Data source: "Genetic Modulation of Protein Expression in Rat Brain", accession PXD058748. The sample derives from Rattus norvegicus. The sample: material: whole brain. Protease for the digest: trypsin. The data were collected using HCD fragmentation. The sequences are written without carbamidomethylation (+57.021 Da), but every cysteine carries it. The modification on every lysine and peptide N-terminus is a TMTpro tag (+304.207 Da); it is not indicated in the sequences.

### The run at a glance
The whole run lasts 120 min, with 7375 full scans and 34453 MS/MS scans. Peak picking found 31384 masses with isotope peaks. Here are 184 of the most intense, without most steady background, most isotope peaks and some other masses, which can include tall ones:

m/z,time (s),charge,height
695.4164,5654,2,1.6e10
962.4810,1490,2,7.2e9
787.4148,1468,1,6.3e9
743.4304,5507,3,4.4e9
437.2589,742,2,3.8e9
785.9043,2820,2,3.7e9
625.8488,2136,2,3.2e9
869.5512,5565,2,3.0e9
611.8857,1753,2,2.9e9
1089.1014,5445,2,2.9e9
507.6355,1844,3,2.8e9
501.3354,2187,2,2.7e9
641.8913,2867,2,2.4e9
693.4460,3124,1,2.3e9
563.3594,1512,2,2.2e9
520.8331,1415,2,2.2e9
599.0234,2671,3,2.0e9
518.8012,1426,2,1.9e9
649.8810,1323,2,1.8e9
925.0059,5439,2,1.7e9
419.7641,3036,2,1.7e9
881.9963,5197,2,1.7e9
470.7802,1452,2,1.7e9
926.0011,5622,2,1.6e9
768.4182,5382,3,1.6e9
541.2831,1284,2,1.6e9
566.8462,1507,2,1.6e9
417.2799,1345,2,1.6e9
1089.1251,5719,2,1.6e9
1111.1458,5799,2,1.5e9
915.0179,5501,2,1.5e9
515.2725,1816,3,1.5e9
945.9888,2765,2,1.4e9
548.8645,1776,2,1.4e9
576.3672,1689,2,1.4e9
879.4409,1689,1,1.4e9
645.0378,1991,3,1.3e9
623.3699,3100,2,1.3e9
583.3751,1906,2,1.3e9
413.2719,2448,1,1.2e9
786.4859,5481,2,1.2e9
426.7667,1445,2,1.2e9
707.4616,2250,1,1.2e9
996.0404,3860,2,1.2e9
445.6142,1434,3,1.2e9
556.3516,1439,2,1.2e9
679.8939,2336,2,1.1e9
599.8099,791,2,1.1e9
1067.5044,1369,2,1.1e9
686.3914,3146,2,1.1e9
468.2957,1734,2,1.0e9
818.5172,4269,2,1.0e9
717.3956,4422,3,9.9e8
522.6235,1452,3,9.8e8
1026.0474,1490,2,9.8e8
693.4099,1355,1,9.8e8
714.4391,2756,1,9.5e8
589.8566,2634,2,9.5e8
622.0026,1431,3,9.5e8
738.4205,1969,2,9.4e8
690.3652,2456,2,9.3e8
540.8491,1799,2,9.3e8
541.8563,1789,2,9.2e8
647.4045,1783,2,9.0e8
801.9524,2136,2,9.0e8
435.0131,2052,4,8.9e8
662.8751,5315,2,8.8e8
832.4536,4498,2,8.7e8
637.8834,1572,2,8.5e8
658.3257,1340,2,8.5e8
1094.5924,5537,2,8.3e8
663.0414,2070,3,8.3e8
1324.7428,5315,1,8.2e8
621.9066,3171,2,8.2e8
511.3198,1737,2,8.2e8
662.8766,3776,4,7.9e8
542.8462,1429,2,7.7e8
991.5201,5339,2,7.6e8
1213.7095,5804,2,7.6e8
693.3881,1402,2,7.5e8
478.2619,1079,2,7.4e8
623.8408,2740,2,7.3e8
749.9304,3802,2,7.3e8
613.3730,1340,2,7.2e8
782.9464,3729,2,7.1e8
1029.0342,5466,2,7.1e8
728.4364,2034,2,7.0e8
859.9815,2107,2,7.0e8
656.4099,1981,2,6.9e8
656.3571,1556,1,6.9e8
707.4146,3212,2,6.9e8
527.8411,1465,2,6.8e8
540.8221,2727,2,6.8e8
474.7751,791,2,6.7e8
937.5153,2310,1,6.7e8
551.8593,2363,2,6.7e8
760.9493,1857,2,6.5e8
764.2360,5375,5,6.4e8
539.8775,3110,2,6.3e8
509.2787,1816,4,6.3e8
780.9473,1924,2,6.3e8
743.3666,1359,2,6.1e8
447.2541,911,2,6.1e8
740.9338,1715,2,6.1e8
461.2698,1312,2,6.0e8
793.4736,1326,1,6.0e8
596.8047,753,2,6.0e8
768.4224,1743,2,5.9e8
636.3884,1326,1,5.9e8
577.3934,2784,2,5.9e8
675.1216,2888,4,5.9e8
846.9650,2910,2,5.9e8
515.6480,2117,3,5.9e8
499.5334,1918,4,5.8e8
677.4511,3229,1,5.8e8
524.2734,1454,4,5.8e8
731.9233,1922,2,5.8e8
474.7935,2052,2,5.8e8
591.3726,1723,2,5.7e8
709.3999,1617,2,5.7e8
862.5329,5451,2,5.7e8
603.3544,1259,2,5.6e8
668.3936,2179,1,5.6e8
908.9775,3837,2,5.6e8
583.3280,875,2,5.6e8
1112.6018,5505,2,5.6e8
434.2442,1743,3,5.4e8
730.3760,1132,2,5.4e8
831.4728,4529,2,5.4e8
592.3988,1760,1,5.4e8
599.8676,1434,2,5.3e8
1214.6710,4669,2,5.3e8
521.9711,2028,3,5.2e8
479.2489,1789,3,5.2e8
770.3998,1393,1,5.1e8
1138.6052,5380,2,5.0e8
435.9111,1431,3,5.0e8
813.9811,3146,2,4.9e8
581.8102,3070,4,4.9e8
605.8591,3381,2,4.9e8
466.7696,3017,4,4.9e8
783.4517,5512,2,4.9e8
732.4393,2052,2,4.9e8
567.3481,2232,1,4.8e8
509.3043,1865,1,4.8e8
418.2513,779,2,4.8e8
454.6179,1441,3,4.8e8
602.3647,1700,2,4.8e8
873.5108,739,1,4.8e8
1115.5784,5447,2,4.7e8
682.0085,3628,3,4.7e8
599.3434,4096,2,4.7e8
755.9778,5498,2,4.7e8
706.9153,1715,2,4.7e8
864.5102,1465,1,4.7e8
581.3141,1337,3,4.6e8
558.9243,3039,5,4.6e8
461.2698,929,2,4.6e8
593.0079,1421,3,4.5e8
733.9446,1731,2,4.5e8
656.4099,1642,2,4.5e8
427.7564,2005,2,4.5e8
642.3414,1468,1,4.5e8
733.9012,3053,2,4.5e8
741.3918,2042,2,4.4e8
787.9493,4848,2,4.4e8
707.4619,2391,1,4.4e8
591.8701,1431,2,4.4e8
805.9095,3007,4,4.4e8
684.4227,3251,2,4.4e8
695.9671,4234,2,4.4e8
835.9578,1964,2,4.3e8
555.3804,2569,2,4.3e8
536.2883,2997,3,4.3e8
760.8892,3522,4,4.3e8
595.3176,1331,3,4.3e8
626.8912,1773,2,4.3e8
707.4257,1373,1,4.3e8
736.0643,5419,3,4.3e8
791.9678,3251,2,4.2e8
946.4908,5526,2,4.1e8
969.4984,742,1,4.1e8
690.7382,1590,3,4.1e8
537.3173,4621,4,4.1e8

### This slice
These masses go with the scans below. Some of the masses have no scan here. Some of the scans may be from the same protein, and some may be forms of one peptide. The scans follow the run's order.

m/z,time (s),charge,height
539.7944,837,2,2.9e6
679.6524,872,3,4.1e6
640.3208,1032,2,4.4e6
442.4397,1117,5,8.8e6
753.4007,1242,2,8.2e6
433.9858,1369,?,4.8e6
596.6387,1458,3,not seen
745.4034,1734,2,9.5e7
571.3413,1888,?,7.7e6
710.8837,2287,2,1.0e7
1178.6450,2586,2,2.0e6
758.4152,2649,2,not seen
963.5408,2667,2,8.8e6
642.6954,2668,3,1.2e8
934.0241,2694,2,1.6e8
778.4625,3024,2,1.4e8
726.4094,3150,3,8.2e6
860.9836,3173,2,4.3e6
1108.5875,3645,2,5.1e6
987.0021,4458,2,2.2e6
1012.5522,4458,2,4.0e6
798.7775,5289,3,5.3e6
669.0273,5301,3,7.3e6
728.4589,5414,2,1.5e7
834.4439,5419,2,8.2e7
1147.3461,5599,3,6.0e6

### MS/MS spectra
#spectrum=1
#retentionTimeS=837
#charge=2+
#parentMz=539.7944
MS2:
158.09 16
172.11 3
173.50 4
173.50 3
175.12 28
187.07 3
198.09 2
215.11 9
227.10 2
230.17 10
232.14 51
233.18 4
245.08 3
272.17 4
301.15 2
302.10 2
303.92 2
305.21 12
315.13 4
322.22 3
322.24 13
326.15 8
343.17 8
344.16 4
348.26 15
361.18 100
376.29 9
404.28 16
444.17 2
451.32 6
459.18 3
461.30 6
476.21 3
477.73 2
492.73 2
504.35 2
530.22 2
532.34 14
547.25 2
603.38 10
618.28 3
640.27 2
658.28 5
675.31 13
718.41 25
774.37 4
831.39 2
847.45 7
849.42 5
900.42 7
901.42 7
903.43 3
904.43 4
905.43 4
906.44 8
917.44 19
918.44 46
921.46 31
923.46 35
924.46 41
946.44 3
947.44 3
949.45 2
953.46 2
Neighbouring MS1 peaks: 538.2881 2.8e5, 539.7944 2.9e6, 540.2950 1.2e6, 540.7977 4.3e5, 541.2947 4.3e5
Best candidate: VGAADEGR
How sure: very high, 99%
Protein: Alanine--tRNA ligase, mitochondrial (Aars2, D3ZX08)
Peak assignments:
- 175.12: y1
- 232.14: y2
- 361.18: y3
- 476.21: y4
- 547.25: y5
- 618.28: y6
- 675.31: y7
- 404.28: b1
- 461.30: b2
- 532.34: b3
- 603.38: b4
- 718.41: b5
- 847.45: b6
- 158.09: y1-NH3
- 215.11: y2-NH3
- 343.17: y3-H2O
- 344.16: y3-NH3
- 459.18: y4-NH3
- 530.22: y5-NH3
- 658.28: y7-NH3
- 376.29: a1
- 504.35: a3
- 187.07: internal-AD
- 245.08: internal-DE
- 302.10: internal-DEG
- 315.13: internal-GAAD
- 305.21: intact tag

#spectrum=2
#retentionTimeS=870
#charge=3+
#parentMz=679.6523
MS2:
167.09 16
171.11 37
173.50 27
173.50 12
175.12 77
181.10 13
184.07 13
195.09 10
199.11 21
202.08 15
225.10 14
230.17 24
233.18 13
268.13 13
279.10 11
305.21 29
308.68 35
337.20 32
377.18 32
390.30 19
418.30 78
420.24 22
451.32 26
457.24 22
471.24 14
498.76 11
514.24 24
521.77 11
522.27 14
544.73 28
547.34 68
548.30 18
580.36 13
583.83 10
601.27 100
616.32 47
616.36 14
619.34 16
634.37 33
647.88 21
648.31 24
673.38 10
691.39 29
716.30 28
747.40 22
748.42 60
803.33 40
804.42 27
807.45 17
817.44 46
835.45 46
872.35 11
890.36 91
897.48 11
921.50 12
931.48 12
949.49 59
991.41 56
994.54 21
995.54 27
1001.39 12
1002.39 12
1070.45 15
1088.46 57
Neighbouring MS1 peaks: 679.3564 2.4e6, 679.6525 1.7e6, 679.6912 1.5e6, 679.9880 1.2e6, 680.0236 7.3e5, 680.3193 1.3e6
Best candidate: LESGGSNPTSSDSHSDR
How sure: very high, 99%
Protein: Protein phosphatase 1 regulatory subunit (Ppp1r12b, A6ICC9)
Peak assignments:
- 175.12: y1
- 377.18: y3
- 514.24: y4
- 601.27: y5
- 716.30: y6
- 803.33: y7
- 890.36: y8
- 991.41: y9
- 1088.46: y10
- 544.73: y10++
- 418.30: b1
- 547.34: b2
- 634.37: b3
- 691.39: b4
- 748.42: b5
- 835.45: b6
- 949.49: b7
- 872.35: y8-H2O
- 1070.45: y10-H2O
- 616.36: b3-H2O
- 673.38: b4-H2O
- 817.44: b6-H2O
- 931.48: b7-H2O
- 390.30: a1
- 807.45: a6
- 921.50: a7
- 171.11: internal-PT-CO
- 181.10: internal-PT-H2O
- 184.07: internal-SN-H2O
- 199.11: internal-PT
- 202.08: internal-SN
- 225.10: internal-SH
- 305.21: intact tag
Looks chimeric with: DQAQGHTPSTEEK [z=3] - y1 451.32, b2 548.30, y2 580.36, b3 619.34, b4 747.40, b5 804.42, y5 897.48, y6 994.54

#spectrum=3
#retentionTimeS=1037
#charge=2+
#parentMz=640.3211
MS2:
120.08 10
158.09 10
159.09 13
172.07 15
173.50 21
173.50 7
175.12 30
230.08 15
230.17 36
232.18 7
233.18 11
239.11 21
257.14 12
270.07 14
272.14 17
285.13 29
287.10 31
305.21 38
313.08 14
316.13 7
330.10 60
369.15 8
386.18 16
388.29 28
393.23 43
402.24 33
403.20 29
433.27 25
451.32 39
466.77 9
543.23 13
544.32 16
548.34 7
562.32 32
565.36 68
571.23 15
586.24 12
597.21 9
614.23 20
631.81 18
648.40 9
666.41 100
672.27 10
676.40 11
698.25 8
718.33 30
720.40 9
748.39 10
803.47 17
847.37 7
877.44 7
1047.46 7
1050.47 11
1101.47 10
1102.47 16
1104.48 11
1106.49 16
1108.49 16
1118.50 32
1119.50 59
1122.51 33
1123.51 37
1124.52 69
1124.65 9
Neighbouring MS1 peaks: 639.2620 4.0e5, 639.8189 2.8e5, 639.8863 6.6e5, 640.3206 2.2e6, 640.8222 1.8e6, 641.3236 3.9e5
Best candidate: QEWENNR
How sure: high, 95%
Protein: Carboxypeptidase D (Cpd, Q9JHW1)
Peak assignments:
- 175.12: y1
- 403.20: y3
- 718.33: y5
- 847.37: y6
- 433.27: b1
- 562.32: b2
- 748.39: b3
- 877.44: b4
- 158.09: y1-NH3
- 272.14: y2-NH3
- 386.18: y3-NH3
- 720.40: a3
- 631.81: prec-NH3++
- 159.09: imm(W)
- 305.21: intact tag

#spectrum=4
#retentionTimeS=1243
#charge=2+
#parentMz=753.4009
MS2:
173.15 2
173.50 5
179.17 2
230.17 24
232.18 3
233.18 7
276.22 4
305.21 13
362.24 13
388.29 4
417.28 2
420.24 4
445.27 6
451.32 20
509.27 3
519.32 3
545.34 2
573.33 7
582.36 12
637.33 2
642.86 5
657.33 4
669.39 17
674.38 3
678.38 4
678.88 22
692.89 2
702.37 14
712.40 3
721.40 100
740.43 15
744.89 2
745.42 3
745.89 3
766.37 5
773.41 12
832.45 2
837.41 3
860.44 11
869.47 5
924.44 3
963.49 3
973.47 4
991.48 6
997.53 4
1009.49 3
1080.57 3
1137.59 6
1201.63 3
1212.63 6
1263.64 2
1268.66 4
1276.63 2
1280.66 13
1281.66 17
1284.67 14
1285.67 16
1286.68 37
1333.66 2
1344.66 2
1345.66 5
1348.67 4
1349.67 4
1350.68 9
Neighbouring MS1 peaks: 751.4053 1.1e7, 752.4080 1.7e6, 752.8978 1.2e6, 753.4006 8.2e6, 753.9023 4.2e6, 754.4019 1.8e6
Best candidate: GM[Oxidation]QEASMK
How sure: very high, 99%
Protein: Amphiphysin (Amph, O08838)
Peak assignments:
- 451.32: y1
- 582.36: y2
- 669.39: y3
- 740.43: y4
- 869.47: y5
- 997.53: y6
- 362.24: b1
- 509.27: b2
- 637.33: b3
- 766.37: b4
- 837.41: b5
- 924.44: b6
- 1080.57: y7-CH4SO
- 445.27: b2-CH4SO
- 573.33: b3-CH4SO
- 702.37: b4-CH4SO
- 773.41: b5-CH4SO
- 860.44: b6-CH4SO
- 991.48: b7-CH4SO
- 721.40: prec-CH4SO++
- 744.89: prec-NH3++
- 305.21: intact tag

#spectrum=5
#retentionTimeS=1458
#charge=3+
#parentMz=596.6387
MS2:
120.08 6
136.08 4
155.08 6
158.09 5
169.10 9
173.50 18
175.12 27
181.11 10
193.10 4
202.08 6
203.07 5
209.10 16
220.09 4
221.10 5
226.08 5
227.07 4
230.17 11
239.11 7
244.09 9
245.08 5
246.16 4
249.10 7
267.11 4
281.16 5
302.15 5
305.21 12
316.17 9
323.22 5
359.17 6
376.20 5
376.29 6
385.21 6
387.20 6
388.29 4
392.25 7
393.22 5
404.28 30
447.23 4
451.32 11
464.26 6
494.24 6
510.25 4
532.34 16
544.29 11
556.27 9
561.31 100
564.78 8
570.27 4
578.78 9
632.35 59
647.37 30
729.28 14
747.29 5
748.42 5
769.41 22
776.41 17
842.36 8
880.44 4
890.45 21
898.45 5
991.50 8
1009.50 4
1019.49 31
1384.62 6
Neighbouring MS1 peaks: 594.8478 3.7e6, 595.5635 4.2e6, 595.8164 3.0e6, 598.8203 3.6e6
Best candidate: VQDENEHAPAFAR
How sure: very high, 99%
Protein: Protocadherin-16 (Dchs1, D4ACX8)
Peak assignments:
- 175.12: y1
- 246.16: y2
- 393.22: y3
- 464.26: y4
- 561.31: y5
- 281.16: y5++
- 632.35: y6
- 769.41: y7
- 385.21: y7++
- 898.45: y8
- 1384.62: y12
- 404.28: b1
- 532.34: b2
- 647.37: b3
- 776.41: b4
- 890.45: b5
- 1019.49: b6
- 578.78: b7++
- 158.09: y1-NH3
- 376.20: y3-NH3
- 447.23: y4-NH3
- 544.29: y5-NH3
- 880.44: y8-H2O
- 570.27: b7-NH3++
- 376.29: a1
- 748.42: a4
- 991.50: a6
- 169.10: internal-AP
- 181.11: internal-HA-CO
- 209.10: internal-HA
- 227.07: internal-DE-H2O
- 239.11: internal-EH-CO
- 244.09: internal-QD
- 245.08: internal-DE
- 249.10: internal-EH-H2O
- 267.11: internal-EH
- 316.17: internal-PAF
- 387.20: internal-APAF
- 120.08: imm(F)
- 305.21: intact tag

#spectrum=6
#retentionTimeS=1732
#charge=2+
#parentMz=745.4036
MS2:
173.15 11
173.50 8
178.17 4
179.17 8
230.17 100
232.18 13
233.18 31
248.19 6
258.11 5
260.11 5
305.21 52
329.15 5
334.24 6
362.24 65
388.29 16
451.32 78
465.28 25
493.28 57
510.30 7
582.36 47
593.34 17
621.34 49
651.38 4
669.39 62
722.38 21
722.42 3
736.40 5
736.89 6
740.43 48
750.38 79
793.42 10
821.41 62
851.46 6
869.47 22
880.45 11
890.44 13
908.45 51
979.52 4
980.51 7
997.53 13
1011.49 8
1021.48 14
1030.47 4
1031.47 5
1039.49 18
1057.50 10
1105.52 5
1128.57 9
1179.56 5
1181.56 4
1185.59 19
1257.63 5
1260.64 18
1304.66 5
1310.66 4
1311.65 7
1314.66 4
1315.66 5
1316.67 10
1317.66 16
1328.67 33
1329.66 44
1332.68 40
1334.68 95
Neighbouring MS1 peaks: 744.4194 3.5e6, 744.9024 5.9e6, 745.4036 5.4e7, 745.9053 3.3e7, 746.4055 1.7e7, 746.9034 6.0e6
Compared with scan 4, the neutral mass is about 15.99 Da lighter. Recurring here: scan 4's b1, y1, y2, y3, y4, y5 and y6. Moved by the same mass: scan 4's b2 to 493.28, b3 to 621.34, b4 to 750.38, b5 to 821.41, b6 to 908.45.
Best candidate: GMQEASMK
How sure: very high, 99%
Protein: Amphiphysin (Amph, O08838)
Peak assignments:
- 451.32: y1
- 582.36: y2
- 669.39: y3
- 740.43: y4
- 869.47: y5
- 997.53: y6
- 1128.57: y7
- 362.24: b1
- 493.28: b2
- 621.34: b3
- 750.38: b4
- 821.41: b5
- 908.45: b6
- 1039.49: b7
- 651.38: y3-H2O
- 722.42: y4-H2O
- 851.46: y5-H2O
- 979.52: y6-H2O
- 980.51: y6-NH3
- 890.44: b6-H2O
- 1021.48: b7-H2O
- 334.24: a1
- 465.28: a2
- 593.34: a3
- 722.38: a4
- 793.42: a5
- 880.45: a6
- 1011.49: a7
- 736.40: prec-H2O++
- 736.89: prec-NH3++
- 258.11: internal-QE
- 260.11: internal-MQ
- 329.15: internal-QEA
- 305.21: intact tag

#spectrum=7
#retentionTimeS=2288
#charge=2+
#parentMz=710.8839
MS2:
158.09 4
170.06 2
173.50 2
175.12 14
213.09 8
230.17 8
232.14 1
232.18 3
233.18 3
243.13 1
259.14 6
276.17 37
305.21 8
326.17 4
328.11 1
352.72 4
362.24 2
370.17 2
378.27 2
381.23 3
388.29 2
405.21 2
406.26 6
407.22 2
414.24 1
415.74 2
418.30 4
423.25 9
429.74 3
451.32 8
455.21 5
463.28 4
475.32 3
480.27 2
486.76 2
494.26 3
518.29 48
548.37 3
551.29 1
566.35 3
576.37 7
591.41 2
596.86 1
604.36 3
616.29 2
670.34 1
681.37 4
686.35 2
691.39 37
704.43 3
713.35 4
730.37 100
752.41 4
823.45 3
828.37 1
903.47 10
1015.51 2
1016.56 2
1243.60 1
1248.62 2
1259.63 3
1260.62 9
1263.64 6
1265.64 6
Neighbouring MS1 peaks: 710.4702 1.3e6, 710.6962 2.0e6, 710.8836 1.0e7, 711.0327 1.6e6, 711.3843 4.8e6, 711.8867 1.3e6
Best candidate: TGLDPDLETR
How sure: very high, 99%
Protein: Alanine--tRNA ligase, mitochondrial (Aars2, D3ZX08)
Peak assignments:
- 175.12: y1
- 276.17: y2
- 405.21: y3
- 518.29: y4
- 730.37: y6
- 1015.51: y9
- 406.26: b1
- 463.28: b2
- 576.37: b3
- 691.39: b4
- 903.47: b6
- 1016.56: b7
- 158.09: y1-NH3
- 259.14: y2-NH3
- 616.29: y5-NH3
- 713.35: y6-NH3
- 828.37: y7-NH3
- 378.27: a1
- 548.37: a3
- 213.09: internal-DP
- 243.13: internal-LE
- 326.17: internal-LDP
- 328.11: internal-DPD
- 455.21: internal-PDLE
- 305.21: intact tag

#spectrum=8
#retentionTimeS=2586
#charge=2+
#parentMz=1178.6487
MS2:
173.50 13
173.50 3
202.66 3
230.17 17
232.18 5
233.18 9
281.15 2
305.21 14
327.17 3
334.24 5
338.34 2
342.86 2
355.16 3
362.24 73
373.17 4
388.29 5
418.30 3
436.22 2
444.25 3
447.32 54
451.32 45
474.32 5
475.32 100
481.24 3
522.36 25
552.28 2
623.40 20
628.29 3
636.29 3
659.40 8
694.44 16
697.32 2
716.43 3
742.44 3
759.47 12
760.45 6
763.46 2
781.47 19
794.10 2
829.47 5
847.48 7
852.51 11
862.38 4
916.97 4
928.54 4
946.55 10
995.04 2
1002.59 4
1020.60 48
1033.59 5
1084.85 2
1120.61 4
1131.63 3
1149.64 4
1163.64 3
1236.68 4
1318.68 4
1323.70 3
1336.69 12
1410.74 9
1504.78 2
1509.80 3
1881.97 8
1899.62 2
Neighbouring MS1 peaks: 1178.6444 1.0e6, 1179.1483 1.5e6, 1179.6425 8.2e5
Best candidate: GIPSTSVSSSEPAASATAK
How sure: very high, 99%
Protein: Phosphatase and actin regulator 4 (Phactr4, A0A8I6AQY6)
Peak assignments:
- 451.32: y1
- 522.36: y2
- 623.40: y3
- 694.44: y4
- 781.47: y5
- 852.51: y6
- 1020.60: y8
- 1149.64: y9
- 1236.68: y10
- 1323.70: y11
- 1410.74: y12
- 1509.80: y13
- 1881.97: y17
- 362.24: b1
- 475.32: b2
- 659.40: b4
- 760.45: b5
- 847.48: b6
- 946.55: b7
- 1033.59: b8
- 1120.61: b9
- 1336.69: b11
- 1504.78: b13
- 763.46: y5-H2O
- 1002.59: y8-H2O
- 1131.63: y9-H2O
- 742.44: b5-H2O
- 829.47: b6-H2O
- 928.54: b7-H2O
- 1318.68: b11-H2O
- 334.24: a1
- 447.32: a2
- 327.17: internal-PAAS
- 373.17: internal-PSTS
- 305.21: intact tag

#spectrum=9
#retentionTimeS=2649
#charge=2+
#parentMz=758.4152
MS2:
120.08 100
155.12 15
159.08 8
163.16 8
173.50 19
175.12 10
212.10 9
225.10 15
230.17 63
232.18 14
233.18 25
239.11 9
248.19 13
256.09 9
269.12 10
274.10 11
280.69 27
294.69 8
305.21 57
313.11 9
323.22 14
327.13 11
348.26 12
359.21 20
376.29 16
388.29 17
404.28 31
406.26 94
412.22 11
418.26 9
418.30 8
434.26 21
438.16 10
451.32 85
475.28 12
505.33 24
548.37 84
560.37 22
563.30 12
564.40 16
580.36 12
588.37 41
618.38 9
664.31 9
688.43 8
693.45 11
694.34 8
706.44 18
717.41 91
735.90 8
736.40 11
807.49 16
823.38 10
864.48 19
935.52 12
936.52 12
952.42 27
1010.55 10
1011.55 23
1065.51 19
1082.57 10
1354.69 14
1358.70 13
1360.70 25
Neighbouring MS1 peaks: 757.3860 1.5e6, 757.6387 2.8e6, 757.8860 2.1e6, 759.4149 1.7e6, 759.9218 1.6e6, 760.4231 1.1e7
Best candidate: EEMEELK
How sure: very high, 98%
Protein: Oligophrenin-1 (Ophn1, P0CAX5)
Peak assignments:
- 451.32: y1
- 564.40: y2
- 693.45: y3
- 1082.57: y6
- 434.26: b1
- 563.30: b2
- 694.34: b3
- 823.38: b4
- 952.42: b5
- 1065.51: b6
- 935.52: y5-H2O
- 406.26: a1
- 305.21: intact tag
- 936.52: y5-H2O M+1

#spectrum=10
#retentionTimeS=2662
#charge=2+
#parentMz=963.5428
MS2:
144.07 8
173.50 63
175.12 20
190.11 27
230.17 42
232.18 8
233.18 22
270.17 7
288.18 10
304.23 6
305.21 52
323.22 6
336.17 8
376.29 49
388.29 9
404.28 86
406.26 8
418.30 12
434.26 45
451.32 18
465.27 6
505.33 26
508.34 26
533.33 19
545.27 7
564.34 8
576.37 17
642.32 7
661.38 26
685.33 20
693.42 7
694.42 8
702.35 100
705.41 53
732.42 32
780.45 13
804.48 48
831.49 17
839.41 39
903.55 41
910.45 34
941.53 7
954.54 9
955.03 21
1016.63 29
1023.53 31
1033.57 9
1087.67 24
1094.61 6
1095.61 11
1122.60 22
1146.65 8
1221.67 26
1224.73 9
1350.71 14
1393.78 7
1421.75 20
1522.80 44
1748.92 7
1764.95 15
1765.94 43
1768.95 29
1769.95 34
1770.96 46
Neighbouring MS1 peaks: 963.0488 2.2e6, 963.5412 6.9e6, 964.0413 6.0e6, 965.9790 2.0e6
Best candidate: VTAEVVLAHPGGGSTAR
How sure: very high, 99%
Protein: Dolichyl-diphosphooligosaccharide--protein glycosyltransferase subunit 1 (Rpn1, P07153)
Peak assignments:
- 175.12: y1
- 702.35: y8
- 839.41: y9
- 910.45: y10
- 1023.53: y11
- 1122.60: y12
- 1221.67: y13
- 1350.71: y14
- 1421.75: y15
- 1522.80: y16
- 404.28: b1
- 505.33: b2
- 576.37: b3
- 705.41: b4
- 804.48: b5
- 903.55: b6
- 1016.63: b7
- 1087.67: b8
- 1224.73: b9
- 685.33: y8-NH3
- 376.29: a1
- 954.54: prec-H2O++
- 955.03: prec-NH3++
- 305.21: intact tag
Looks chimeric with: EVQAVSNLSGQGK [z=2] - y1 451.32, y2 508.34, b2 533.33, b3 661.38, y4 693.42, b4 732.42, y5 780.45, b5 831.49, y8 1094.61

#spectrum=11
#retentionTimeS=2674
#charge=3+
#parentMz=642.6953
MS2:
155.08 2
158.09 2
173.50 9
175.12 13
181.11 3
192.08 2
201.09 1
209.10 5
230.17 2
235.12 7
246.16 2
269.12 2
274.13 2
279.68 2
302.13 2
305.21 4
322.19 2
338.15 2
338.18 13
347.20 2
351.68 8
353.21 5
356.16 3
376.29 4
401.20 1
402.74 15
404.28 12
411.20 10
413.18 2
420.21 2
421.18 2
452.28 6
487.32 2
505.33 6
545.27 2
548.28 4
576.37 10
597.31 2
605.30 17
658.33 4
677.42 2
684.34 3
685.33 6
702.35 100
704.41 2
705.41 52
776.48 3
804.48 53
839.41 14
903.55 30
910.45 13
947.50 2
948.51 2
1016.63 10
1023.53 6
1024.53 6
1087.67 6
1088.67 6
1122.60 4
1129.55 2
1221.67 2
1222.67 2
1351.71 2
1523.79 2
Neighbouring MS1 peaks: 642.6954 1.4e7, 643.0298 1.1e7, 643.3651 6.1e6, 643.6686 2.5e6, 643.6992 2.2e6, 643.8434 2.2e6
Same neutral mass as scan 10, at another charge and at about the same time. Recurring here: that scan's b8, y1, y8, y9, y10, y11, y12 and y13.
Best candidate: VTAEVVLAHPGGGSTAR
How sure: very high, 99%
Protein: Dolichyl-diphosphooligosaccharide--protein glycosyltransferase subunit 1 (Rpn1, P07153)
Peak assignments:
- 175.12: y1
- 246.16: y2
- 347.20: y3
- 548.28: y6
- 605.30: y7
- 702.35: y8
- 351.68: y8++
- 839.41: y9
- 420.21: y9++
- 910.45: y10
- 1023.53: y11
- 1122.60: y12
- 1221.67: y13
- 404.28: b1
- 505.33: b2
- 576.37: b3
- 705.41: b4
- 804.48: b5
- 903.55: b6
- 1016.63: b7
- 1087.67: b8
- 158.09: y1-NH3
- 684.34: y8-H2O
- 685.33: y8-NH3
- 411.20: y9-H2O++
- 487.32: b2-H2O
- 376.29: a1
- 677.42: a4
- 776.48: a5
- 155.08: internal-PG
- 181.11: internal-AH-CO
- 201.09: internal-AE
- 209.10: internal-AH
- 235.12: internal-HP
- 269.12: internal-PGGG
- 302.13: internal-TAE
- 322.19: internal-LAH
- 356.16: internal-PGGGS
- 401.20: internal-TAEV
- 305.21: intact tag
- 1024.53: y11 M+1
- 1088.67: b8 M+1
- 1222.67: y13 M+1

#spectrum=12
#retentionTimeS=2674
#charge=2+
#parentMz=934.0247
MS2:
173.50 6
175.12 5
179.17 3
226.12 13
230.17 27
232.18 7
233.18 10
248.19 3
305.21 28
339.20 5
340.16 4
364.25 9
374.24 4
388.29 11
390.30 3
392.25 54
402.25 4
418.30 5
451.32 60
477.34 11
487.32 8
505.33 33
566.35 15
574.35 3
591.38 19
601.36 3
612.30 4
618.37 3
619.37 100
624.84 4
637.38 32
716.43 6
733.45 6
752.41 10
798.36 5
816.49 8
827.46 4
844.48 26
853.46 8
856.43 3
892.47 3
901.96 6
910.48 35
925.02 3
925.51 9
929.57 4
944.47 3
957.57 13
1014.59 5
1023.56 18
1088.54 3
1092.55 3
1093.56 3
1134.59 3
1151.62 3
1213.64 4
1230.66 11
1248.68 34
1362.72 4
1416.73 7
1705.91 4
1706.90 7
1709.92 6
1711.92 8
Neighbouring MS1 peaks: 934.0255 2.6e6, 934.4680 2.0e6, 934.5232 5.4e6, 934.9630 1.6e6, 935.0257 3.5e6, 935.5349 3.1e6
Best candidate: SLNPQLGTDADK
How sure: very high, 99%
Protein: L-lactate dehydrogenase A chain (Ldha, P04642)
Peak assignments:
- 451.32: y1
- 566.35: y2
- 637.38: y3
- 752.41: y4
- 853.46: y5
- 910.48: y6
- 1023.56: y7
- 1151.62: y8
- 1248.68: y9
- 624.84: y9++
- 1362.72: y10
- 392.25: b1
- 505.33: b2
- 619.37: b3
- 716.43: b4
- 844.48: b5
- 957.57: b6
- 1014.59: b7
- 1230.66: b9
- 1416.73: b11
- 892.47: y6-H2O
- 1134.59: y8-NH3
- 487.32: b2-H2O
- 601.36: b3-H2O
- 827.46: b5-NH3
- 1213.64: b9-NH3
- 364.25: a1
- 477.34: a2
- 591.38: a3
- 816.49: a5
- 929.57: a6
- 925.02: prec-H2O++
- 925.51: prec-NH3++
- 226.12: internal-PQ
- 339.20: internal-PQL
- 340.16: internal-NPQ
- 612.30: internal-PQLGTD
- 305.21: intact tag

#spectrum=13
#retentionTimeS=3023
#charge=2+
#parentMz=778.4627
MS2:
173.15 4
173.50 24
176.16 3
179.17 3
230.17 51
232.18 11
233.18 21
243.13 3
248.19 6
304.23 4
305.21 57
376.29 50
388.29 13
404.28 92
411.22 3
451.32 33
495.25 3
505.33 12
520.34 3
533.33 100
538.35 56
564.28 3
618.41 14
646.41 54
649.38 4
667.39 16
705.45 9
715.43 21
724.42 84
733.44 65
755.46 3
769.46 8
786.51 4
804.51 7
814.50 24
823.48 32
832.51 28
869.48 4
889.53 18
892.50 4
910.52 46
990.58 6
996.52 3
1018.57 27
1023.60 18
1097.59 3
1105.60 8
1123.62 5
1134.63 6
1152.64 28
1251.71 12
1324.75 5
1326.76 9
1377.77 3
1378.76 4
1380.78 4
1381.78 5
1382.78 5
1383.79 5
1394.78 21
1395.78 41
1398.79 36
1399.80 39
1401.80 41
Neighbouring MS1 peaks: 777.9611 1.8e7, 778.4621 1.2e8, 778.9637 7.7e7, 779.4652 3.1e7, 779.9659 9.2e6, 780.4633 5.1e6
Best candidate: VELSVGESK
How sure: very high, 99%
Protein: Neural cell adhesion molecule 2 (Ncam2, Q6RKB3)
Peak assignments:
- 451.32: y1
- 538.35: y2
- 667.39: y3
- 724.42: y4
- 823.48: y5
- 910.52: y6
- 1023.60: y7
- 1152.64: y8
- 404.28: b1
- 533.33: b2
- 646.41: b3
- 733.44: b4
- 832.51: b5
- 889.53: b6
- 1018.57: b7
- 1105.60: b8
- 520.34: y2-H2O
- 649.38: y3-H2O
- 892.50: y6-H2O
- 1134.63: y8-H2O
- 715.43: b4-H2O
- 814.50: b5-H2O
- 376.29: a1
- 505.33: a2
- 618.41: a3
- 705.45: a4
- 804.51: a5
- 990.58: a7
- 769.46: prec-H2O++
- 243.13: internal-EL
- 305.21: intact tag

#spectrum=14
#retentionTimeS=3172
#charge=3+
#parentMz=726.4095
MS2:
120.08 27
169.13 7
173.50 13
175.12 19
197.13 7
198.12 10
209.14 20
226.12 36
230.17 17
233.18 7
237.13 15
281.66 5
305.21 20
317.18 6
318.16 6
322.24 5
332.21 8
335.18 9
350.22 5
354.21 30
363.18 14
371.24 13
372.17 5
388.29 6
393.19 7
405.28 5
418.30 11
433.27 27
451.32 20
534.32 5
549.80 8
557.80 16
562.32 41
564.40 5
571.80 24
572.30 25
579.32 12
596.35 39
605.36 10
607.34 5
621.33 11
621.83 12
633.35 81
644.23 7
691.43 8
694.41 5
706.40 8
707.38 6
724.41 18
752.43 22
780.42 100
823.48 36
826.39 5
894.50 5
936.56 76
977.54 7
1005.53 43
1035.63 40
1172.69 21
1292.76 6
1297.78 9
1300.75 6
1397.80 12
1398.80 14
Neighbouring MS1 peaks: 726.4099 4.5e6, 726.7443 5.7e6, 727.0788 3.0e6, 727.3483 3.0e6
Best candidate: QEAFPQHVLVQPQPVR
How sure: very high, 99%
Protein: Myocardin related transcription factor B (Mrtfb, A0A8I6A614)
Peak assignments:
- 175.12: y1
- 371.24: y3
- 596.35: y5
- 724.41: y6
- 823.48: y7
- 936.56: y8
- 1035.63: y9
- 1172.69: y10
- 1300.75: y11
- 1397.80: y12
- 433.27: b1
- 562.32: b2
- 633.35: b3
- 780.42: b4
- 1005.53: b6
- 571.80: b7++
- 621.33: b8++
- 354.21: y3-NH3
- 579.32: y5-NH3
- 707.38: y6-NH3
- 405.28: a1
- 534.32: a2
- 605.36: a3
- 752.43: a4
- 977.54: a6
- 169.13: internal-PV-CO
- 197.13: internal-PV
- 198.12: internal-PQ-CO
- 209.14: internal-HV-CO
- 226.12: internal-PQ
- 237.13: internal-HV
- 350.22: internal-HVL
- 363.18: internal-PQH
- 120.08: imm(F)
- 305.21: intact tag
- 572.30: b7++ M+1
- 621.83: b8++ M+1
- 1398.80: y12 M+1

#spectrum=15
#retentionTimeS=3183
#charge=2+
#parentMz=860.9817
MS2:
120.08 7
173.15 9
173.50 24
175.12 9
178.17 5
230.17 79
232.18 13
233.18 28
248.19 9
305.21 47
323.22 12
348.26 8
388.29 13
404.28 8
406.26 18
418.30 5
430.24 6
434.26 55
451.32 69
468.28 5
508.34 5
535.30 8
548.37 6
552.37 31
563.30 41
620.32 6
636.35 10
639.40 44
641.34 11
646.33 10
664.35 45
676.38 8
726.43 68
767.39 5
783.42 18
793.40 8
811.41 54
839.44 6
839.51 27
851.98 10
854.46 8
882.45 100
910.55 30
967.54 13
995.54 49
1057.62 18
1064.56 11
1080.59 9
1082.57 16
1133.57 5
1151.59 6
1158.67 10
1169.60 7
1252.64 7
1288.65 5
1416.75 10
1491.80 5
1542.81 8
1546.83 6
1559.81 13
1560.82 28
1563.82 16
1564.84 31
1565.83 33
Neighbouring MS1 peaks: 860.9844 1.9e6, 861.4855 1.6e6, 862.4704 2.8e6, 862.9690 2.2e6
Best candidate: EETFALSSTK
How sure: very high, 99%
Protein: Coatomer subunit gamma (Copg2, A0ABK0L4I3)
Peak assignments:
- 451.32: y1
- 552.37: y2
- 639.40: y3
- 726.43: y4
- 839.51: y5
- 910.55: y6
- 1057.62: y7
- 1158.67: y8
- 434.26: b1
- 563.30: b2
- 664.35: b3
- 811.41: b4
- 882.45: b5
- 995.54: b6
- 1082.57: b7
- 1169.60: b8
- 646.33: b3-H2O
- 793.40: b4-H2O
- 1064.56: b7-H2O
- 1151.59: b8-H2O
- 1252.64: b9-H2O
- 406.26: a1
- 535.30: a2
- 636.35: a3
- 783.42: a4
- 854.46: a5
- 967.54: a6
- 851.98: prec-H2O++
- 120.08: imm(F)
- 305.21: intact tag

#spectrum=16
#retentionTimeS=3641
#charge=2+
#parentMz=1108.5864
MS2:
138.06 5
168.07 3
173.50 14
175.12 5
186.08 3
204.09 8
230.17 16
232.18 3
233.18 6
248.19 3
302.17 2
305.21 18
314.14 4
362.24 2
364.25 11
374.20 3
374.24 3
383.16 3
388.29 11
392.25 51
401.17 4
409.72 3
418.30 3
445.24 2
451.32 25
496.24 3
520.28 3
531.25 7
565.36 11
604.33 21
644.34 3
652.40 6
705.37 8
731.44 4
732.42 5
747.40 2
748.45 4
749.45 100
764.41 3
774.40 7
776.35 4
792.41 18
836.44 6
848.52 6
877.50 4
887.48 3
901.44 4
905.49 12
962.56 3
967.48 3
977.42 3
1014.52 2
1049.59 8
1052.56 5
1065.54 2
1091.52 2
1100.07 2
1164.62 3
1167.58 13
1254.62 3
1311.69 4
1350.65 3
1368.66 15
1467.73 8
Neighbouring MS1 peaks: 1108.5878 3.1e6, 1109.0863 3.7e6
Best candidate: SPDTSIFDSNVPSNK
How sure: very high, 99%
Protein: Zinc finger CCCH domain-containing protein 14 (Zc3h14, Q7TMD5)
Peak assignments:
- 451.32: y1
- 565.36: y2
- 652.40: y3
- 749.45: y4
- 848.52: y5
- 962.56: y6
- 1049.59: y7
- 1164.62: y8
- 1311.69: y9
- 392.25: b1
- 604.33: b3
- 705.37: b4
- 792.41: b5
- 905.49: b6
- 1052.56: b7
- 1167.58: b8
- 1254.62: b9
- 1368.66: b10
- 1467.73: b11
- 731.44: y4-H2O
- 732.42: y4-NH3
- 747.40: y11-H2O++
- 774.40: b5-H2O
- 887.48: b6-H2O
- 1350.65: b10-H2O
- 364.25: a1
- 764.41: a5
- 877.50: a6
- 1100.07: prec-NH3++
- 314.14: internal-PDT
- 401.17: internal-PDTS
- 305.21: intact tag

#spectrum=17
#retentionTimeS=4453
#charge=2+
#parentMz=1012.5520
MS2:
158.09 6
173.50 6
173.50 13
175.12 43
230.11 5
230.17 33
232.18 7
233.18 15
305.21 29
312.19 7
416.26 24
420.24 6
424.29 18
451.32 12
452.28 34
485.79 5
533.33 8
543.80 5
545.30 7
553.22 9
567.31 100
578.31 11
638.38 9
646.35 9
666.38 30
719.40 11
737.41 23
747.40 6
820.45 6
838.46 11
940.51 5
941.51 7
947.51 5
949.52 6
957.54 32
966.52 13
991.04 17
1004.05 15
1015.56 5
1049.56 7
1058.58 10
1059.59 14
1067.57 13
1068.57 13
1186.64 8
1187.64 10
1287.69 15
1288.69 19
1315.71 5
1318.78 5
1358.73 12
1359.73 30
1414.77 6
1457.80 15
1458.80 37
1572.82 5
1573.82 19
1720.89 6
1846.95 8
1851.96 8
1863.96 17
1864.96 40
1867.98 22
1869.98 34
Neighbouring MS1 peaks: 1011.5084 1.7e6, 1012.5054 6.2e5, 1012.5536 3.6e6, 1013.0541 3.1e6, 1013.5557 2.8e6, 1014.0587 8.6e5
Best candidate: FDVATQTPLTTEQLR
How sure: very high, 99%
Protein: Alanine--tRNA ligase, mitochondrial (Aars2, D3ZX08)
Peak assignments:
- 175.12: y1
- 416.26: y3
- 545.30: y4
- 646.35: y5
- 747.40: y6
- 957.54: y8
- 1058.58: y9
- 1186.64: y10
- 1287.69: y11
- 1358.73: y12
- 1457.80: y13
- 1572.82: y14
- 452.28: b1
- 567.31: b2
- 666.38: b3
- 737.41: b4
- 838.46: b5
- 966.52: b6
- 1067.57: b7
- 158.09: y1-NH3
- 940.51: y8-NH3
- 719.40: b4-H2O
- 820.45: b5-H2O
- 1049.56: b7-H2O
- 424.29: a1
- 638.38: a3
- 1004.05: prec-NH3++
- 230.11: internal-TQ
- 312.19: internal-TPL
- 305.21: intact tag
- 1068.57: b7 M+1
- 1187.64: y10 M+1
- 1288.69: y11 M+1

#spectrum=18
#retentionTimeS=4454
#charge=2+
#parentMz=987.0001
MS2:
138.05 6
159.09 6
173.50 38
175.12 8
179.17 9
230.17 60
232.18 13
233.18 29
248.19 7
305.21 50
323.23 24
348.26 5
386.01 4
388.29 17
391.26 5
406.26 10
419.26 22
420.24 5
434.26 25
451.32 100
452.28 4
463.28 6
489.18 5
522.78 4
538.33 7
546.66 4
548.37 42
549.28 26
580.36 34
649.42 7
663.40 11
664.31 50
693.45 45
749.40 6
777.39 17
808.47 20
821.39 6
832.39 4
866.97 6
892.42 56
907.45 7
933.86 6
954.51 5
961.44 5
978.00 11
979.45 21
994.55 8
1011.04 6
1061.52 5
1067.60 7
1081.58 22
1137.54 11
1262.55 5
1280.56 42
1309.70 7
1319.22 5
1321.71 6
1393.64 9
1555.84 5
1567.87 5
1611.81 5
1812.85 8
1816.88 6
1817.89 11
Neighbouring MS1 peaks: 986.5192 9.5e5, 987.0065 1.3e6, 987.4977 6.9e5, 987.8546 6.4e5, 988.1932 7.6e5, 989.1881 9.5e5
Best candidate: EDDLDSWDLEK
How sure: very high, 99%
Protein: C2 calcium-dependent domain containing 2 (C2cd2, A6IQH6)
Peak assignments:
- 451.32: y1
- 580.36: y2
- 693.45: y3
- 808.47: y4
- 994.55: y5
- 1081.58: y6
- 1309.70: y8
- 434.26: b1
- 549.28: b2
- 664.31: b3
- 777.39: b4
- 892.42: b5
- 979.45: b6
- 1280.56: b8
- 1393.64: b9
- 961.44: b6-H2O
- 1262.55: b8-H2O
- 406.26: a1
- 749.40: a4
- 978.00: prec-H2O++
- 159.09: imm(W)
- 305.21: intact tag

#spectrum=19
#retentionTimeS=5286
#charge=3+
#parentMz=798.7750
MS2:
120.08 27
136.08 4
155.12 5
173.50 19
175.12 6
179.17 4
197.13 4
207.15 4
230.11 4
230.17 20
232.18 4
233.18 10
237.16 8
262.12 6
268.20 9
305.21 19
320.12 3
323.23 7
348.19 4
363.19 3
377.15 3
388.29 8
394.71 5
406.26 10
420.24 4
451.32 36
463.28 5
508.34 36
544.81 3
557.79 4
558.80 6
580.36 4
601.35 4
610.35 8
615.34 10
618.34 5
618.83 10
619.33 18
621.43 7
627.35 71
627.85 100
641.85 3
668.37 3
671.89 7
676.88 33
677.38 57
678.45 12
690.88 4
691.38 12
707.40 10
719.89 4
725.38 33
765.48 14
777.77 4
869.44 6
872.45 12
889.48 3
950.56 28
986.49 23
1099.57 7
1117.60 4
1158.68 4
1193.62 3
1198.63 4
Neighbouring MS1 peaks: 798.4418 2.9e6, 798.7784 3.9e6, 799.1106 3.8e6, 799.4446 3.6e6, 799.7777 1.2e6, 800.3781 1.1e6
Best candidate: TGFDFNIM[Oxidation]VVGQSGLGK
How sure: high, 90%
Protein: Neuronal-specific septin-3 (Septin3, Q9WU34)
Peak assignments:
- 451.32: y1
- 508.34: y2
- 621.43: y3
- 678.45: y4
- 765.48: y5
- 950.56: y7
- 406.26: b1
- 463.28: b2
- 610.35: b3
- 725.38: b4
- 872.45: b5
- 986.49: b6
- 1099.57: b7
- 320.12: internal-GFD
- 377.15: internal-DFN
- 120.08: imm(F)
- 305.21: intact tag

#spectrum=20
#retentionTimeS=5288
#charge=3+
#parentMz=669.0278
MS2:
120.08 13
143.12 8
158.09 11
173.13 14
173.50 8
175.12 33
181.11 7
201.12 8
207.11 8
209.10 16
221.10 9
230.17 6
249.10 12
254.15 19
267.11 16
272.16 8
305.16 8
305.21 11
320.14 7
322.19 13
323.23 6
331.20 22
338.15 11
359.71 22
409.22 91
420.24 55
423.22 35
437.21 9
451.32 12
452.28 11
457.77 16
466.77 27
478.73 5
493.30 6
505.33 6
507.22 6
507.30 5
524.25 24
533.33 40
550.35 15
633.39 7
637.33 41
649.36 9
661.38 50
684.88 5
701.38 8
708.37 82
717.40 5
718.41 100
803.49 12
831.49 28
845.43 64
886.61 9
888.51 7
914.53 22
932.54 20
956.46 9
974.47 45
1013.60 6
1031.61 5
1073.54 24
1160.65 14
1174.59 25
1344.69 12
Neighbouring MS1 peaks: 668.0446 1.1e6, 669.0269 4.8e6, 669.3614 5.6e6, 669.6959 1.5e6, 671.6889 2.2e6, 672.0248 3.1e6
Best candidate: DLQGLTVEHAIDSFR
How sure: very high, 99%
Protein: U4/U6.U5 tri-snRNP-associated protein 1 (Sart1, Q5XIW8)
Peak assignments:
- 175.12: y1
- 322.19: y2
- 409.22: y3
- 524.25: y4
- 637.33: y5
- 708.37: y6
- 845.43: y7
- 423.22: y7++
- 974.47: y8
- 1073.54: y9
- 1174.59: y10
- 1344.69: y12
- 420.24: b1
- 533.33: b2
- 661.38: b3
- 718.41: b4
- 831.49: b5
- 932.54: b6
- 1031.61: b7
- 1160.65: b8
- 649.36: b9++
- 684.88: b10++
- 158.09: y1-NH3
- 305.16: y2-NH3
- 507.22: y4-NH3
- 956.46: y8-H2O
- 478.73: y8-H2O++
- 701.38: b4-NH3
- 914.53: b6-H2O
- 1013.60: b7-H2O
- 505.33: a2
- 633.39: a3
- 803.49: a5
- 173.13: internal-TV-CO
- 181.11: internal-HA-CO
- 201.12: internal-TV
- 209.10: internal-HA
- 249.10: internal-EH-H2O
- 254.15: internal-GLT-H2O
- 267.11: internal-EH
- 272.16: internal-GLT
- 320.14: internal-EHA-H2O
- 338.15: internal-EHA
- 437.21: internal-VEHA
- 120.08: imm(F)
- 305.21: intact tag

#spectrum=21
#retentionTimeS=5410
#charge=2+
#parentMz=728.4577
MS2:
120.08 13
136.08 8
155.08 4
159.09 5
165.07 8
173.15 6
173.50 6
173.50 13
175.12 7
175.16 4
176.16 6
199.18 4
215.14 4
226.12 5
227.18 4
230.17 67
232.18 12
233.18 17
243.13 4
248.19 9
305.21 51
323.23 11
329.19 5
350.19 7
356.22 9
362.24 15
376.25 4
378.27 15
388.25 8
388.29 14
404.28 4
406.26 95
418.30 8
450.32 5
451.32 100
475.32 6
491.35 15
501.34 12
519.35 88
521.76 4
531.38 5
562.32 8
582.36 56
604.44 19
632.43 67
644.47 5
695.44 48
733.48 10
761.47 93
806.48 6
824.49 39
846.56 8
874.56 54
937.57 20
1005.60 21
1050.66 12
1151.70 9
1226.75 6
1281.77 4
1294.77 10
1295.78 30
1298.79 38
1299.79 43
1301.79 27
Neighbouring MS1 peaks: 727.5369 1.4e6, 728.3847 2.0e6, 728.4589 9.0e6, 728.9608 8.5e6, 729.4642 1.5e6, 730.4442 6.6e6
Best candidate: LTIELMK
How sure: high, 90%
Protein: Leucine-rich repeat and coiled-coil domain-containing protein 1 (Lrrcc1, E9PTY0)
Peak assignments:
- 451.32: y1
- 582.36: y2
- 695.44: y3
- 824.49: y4
- 937.57: y5
- 418.30: b1
- 519.35: b2
- 632.43: b3
- 761.47: b4
- 874.56: b5
- 1005.60: b6
- 806.48: y4-H2O
- 501.34: b2-H2O
- 491.35: a2
- 604.44: a3
- 733.48: a4
- 846.56: a5
- 215.14: internal-TI
- 243.13: internal-IE
- 356.22: internal-IEL
- 305.21: intact tag

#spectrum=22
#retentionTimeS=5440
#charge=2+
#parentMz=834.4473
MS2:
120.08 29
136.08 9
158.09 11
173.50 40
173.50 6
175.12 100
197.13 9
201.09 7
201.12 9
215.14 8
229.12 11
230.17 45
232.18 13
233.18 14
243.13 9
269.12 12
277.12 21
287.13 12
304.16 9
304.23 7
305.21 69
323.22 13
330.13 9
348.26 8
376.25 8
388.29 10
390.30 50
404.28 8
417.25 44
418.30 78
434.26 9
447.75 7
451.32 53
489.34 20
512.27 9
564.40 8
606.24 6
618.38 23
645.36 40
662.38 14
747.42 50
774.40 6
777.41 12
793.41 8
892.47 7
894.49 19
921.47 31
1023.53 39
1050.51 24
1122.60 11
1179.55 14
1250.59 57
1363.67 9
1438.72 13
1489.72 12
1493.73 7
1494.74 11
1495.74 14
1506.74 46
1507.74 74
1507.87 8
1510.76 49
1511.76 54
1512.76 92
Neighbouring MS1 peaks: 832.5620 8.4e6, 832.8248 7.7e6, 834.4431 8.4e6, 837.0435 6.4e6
Best candidate: IAEEFEVELER
How sure: very high, 99%
Protein: Pyruvate carboxylase, mitochondrial (Pc, P52873)
Peak assignments:
- 175.12: y1
- 304.16: y2
- 417.25: y3
- 645.36: y5
- 774.40: y6
- 921.47: y7
- 1050.51: y8
- 1179.55: y9
- 1250.59: y10
- 418.30: b1
- 489.34: b2
- 618.38: b3
- 747.42: b4
- 894.49: b5
- 1023.53: b6
- 1122.60: b7
- 158.09: y1-NH3
- 287.13: y2-NH3
- 390.30: a1
- 201.09: internal-AE
- 201.12: internal-EV-CO
- 215.14: internal-EL-CO
- 229.12: internal-EV
- 243.13: internal-EL
- 277.12: internal-EF
- 330.13: internal-AEE
- 120.08: imm(F)
- 305.21: intact tag

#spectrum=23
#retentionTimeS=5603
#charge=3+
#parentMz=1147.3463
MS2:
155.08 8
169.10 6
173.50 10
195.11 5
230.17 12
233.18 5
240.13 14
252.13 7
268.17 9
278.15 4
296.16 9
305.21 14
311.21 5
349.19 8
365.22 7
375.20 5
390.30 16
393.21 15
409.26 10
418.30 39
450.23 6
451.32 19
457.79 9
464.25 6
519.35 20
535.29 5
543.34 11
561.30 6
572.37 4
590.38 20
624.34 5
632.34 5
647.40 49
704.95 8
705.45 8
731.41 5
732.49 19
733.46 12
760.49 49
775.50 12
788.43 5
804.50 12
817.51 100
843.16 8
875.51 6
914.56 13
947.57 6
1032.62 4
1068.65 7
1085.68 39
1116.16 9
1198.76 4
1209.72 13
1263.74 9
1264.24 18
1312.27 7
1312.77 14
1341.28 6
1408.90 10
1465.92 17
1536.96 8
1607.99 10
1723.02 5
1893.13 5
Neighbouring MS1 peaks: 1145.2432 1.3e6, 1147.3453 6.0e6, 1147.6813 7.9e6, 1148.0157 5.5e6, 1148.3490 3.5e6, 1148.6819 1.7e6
Best candidate: LTAGLGPPPTPAAVGLDAAGPLLPGRPQVK
How sure: very high, 99%
Protein: Carboxypeptidase D (Cpd, Q9JHW1)
Peak assignments:
- 451.32: y1
- 775.50: y4
- 1085.68: y7
- 543.34: y7++
- 1198.76: y8
- 1408.90: y10
- 704.95: y10++
- 1465.92: y11
- 733.46: y11++
- 1536.96: y12
- 1607.99: y13
- 804.50: y13++
- 1723.02: y14
- 1893.13: y16
- 1116.16: y20++
- 1263.74: y23++
- 1312.27: y24++
- 418.30: b1
- 519.35: b2
- 590.38: b3
- 647.40: b4
- 760.49: b5
- 817.51: b6
- 914.56: b7
- 1209.72: b10
- 1068.65: y7-NH3
- 572.37: b3-H2O
- 390.30: a1
- 732.49: a5
- 155.08: internal-GP
- 169.10: internal-PA
- 195.11: internal-PP
- 240.13: internal-PAA
- 252.13: internal-GPP
- 268.17: internal-LGP
- 278.15: internal-PPT-H2O
- 296.16: internal-PPT
- 349.19: internal-GPPP
- 365.22: internal-LGPP
- 393.21: internal-PPPT
- 464.25: internal-PPTPA
- 535.29: internal-PPTPAA
- 561.30: internal-PPPTPA
- 305.21: intact tag
- 705.45: y10++ M+1
- 1264.24: y23++ M+1
- 1312.77: y24++ M+1

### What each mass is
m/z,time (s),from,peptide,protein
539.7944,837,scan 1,VGAADEGR,Aars2
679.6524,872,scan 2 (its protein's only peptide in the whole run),LESGGSNPTSSDSHSDR,Ppp1r12b (rests on one peptide)
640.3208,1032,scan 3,QEWENNR,Cpd
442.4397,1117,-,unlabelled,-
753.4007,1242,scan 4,GM[Oxidation]QEASMK,Amph
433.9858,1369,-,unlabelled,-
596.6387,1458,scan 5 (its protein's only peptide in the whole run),VQDENEHAPAFAR,Dchs1 (rests on one peptide)
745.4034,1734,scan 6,GMQEASMK,Amph
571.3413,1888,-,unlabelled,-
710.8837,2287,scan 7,TGLDPDLETR,Aars2
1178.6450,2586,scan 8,GIPSTSVSSSEPAASATAK,Phactr4
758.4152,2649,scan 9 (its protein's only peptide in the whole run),EEMEELK,Ophn1 (rests on one peptide)
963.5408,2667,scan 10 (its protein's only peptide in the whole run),VTAEVVLAHPGGGSTAR,Rpn1 (rests on one peptide)
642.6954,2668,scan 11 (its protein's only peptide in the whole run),VTAEVVLAHPGGGSTAR,Rpn1 (rests on one peptide)
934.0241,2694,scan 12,SLNPQLGTDADK,Ldha
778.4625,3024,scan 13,VELSVGESK,Ncam2
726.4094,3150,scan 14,QEAFPQHVLVQPQPVR,Mrtfb
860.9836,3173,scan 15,EETFALSSTK,Copg2
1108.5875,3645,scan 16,SPDTSIFDSNVPSNK,Zc3h14
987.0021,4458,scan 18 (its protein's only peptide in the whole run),EDDLDSWDLEK,C2cd2 (rests on one peptide)
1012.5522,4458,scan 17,FDVATQTPLTTEQLR,Aars2
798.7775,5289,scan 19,TGFDFNIM[Oxidation]VVGQSGLGK,Septin3
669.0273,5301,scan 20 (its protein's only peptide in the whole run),DLQGLTVEHAIDSFR,Sart1 (rests on one peptide)
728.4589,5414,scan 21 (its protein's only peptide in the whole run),LTIELMK,Lrrcc1 (rests on one peptide)
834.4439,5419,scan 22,IAEEFEVELER,Pc
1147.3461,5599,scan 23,LTAGLGPPPTPAAVGLDAAGPLLPGRPQVK,Cpd

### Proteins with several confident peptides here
- Scans 1, 7 and 17: 3 peptides of Alanine--tRNA ligase, mitochondrial (Aars2, D3ZX08). These scans cover residues 173-182, 304-311 and 664-678 of its 985 residues.
- Scans 3 and 23: 2 peptides of Carboxypeptidase D (Cpd, Q9JHW1). These scans cover residues 104-133 and 364-370 of its 1378 residues.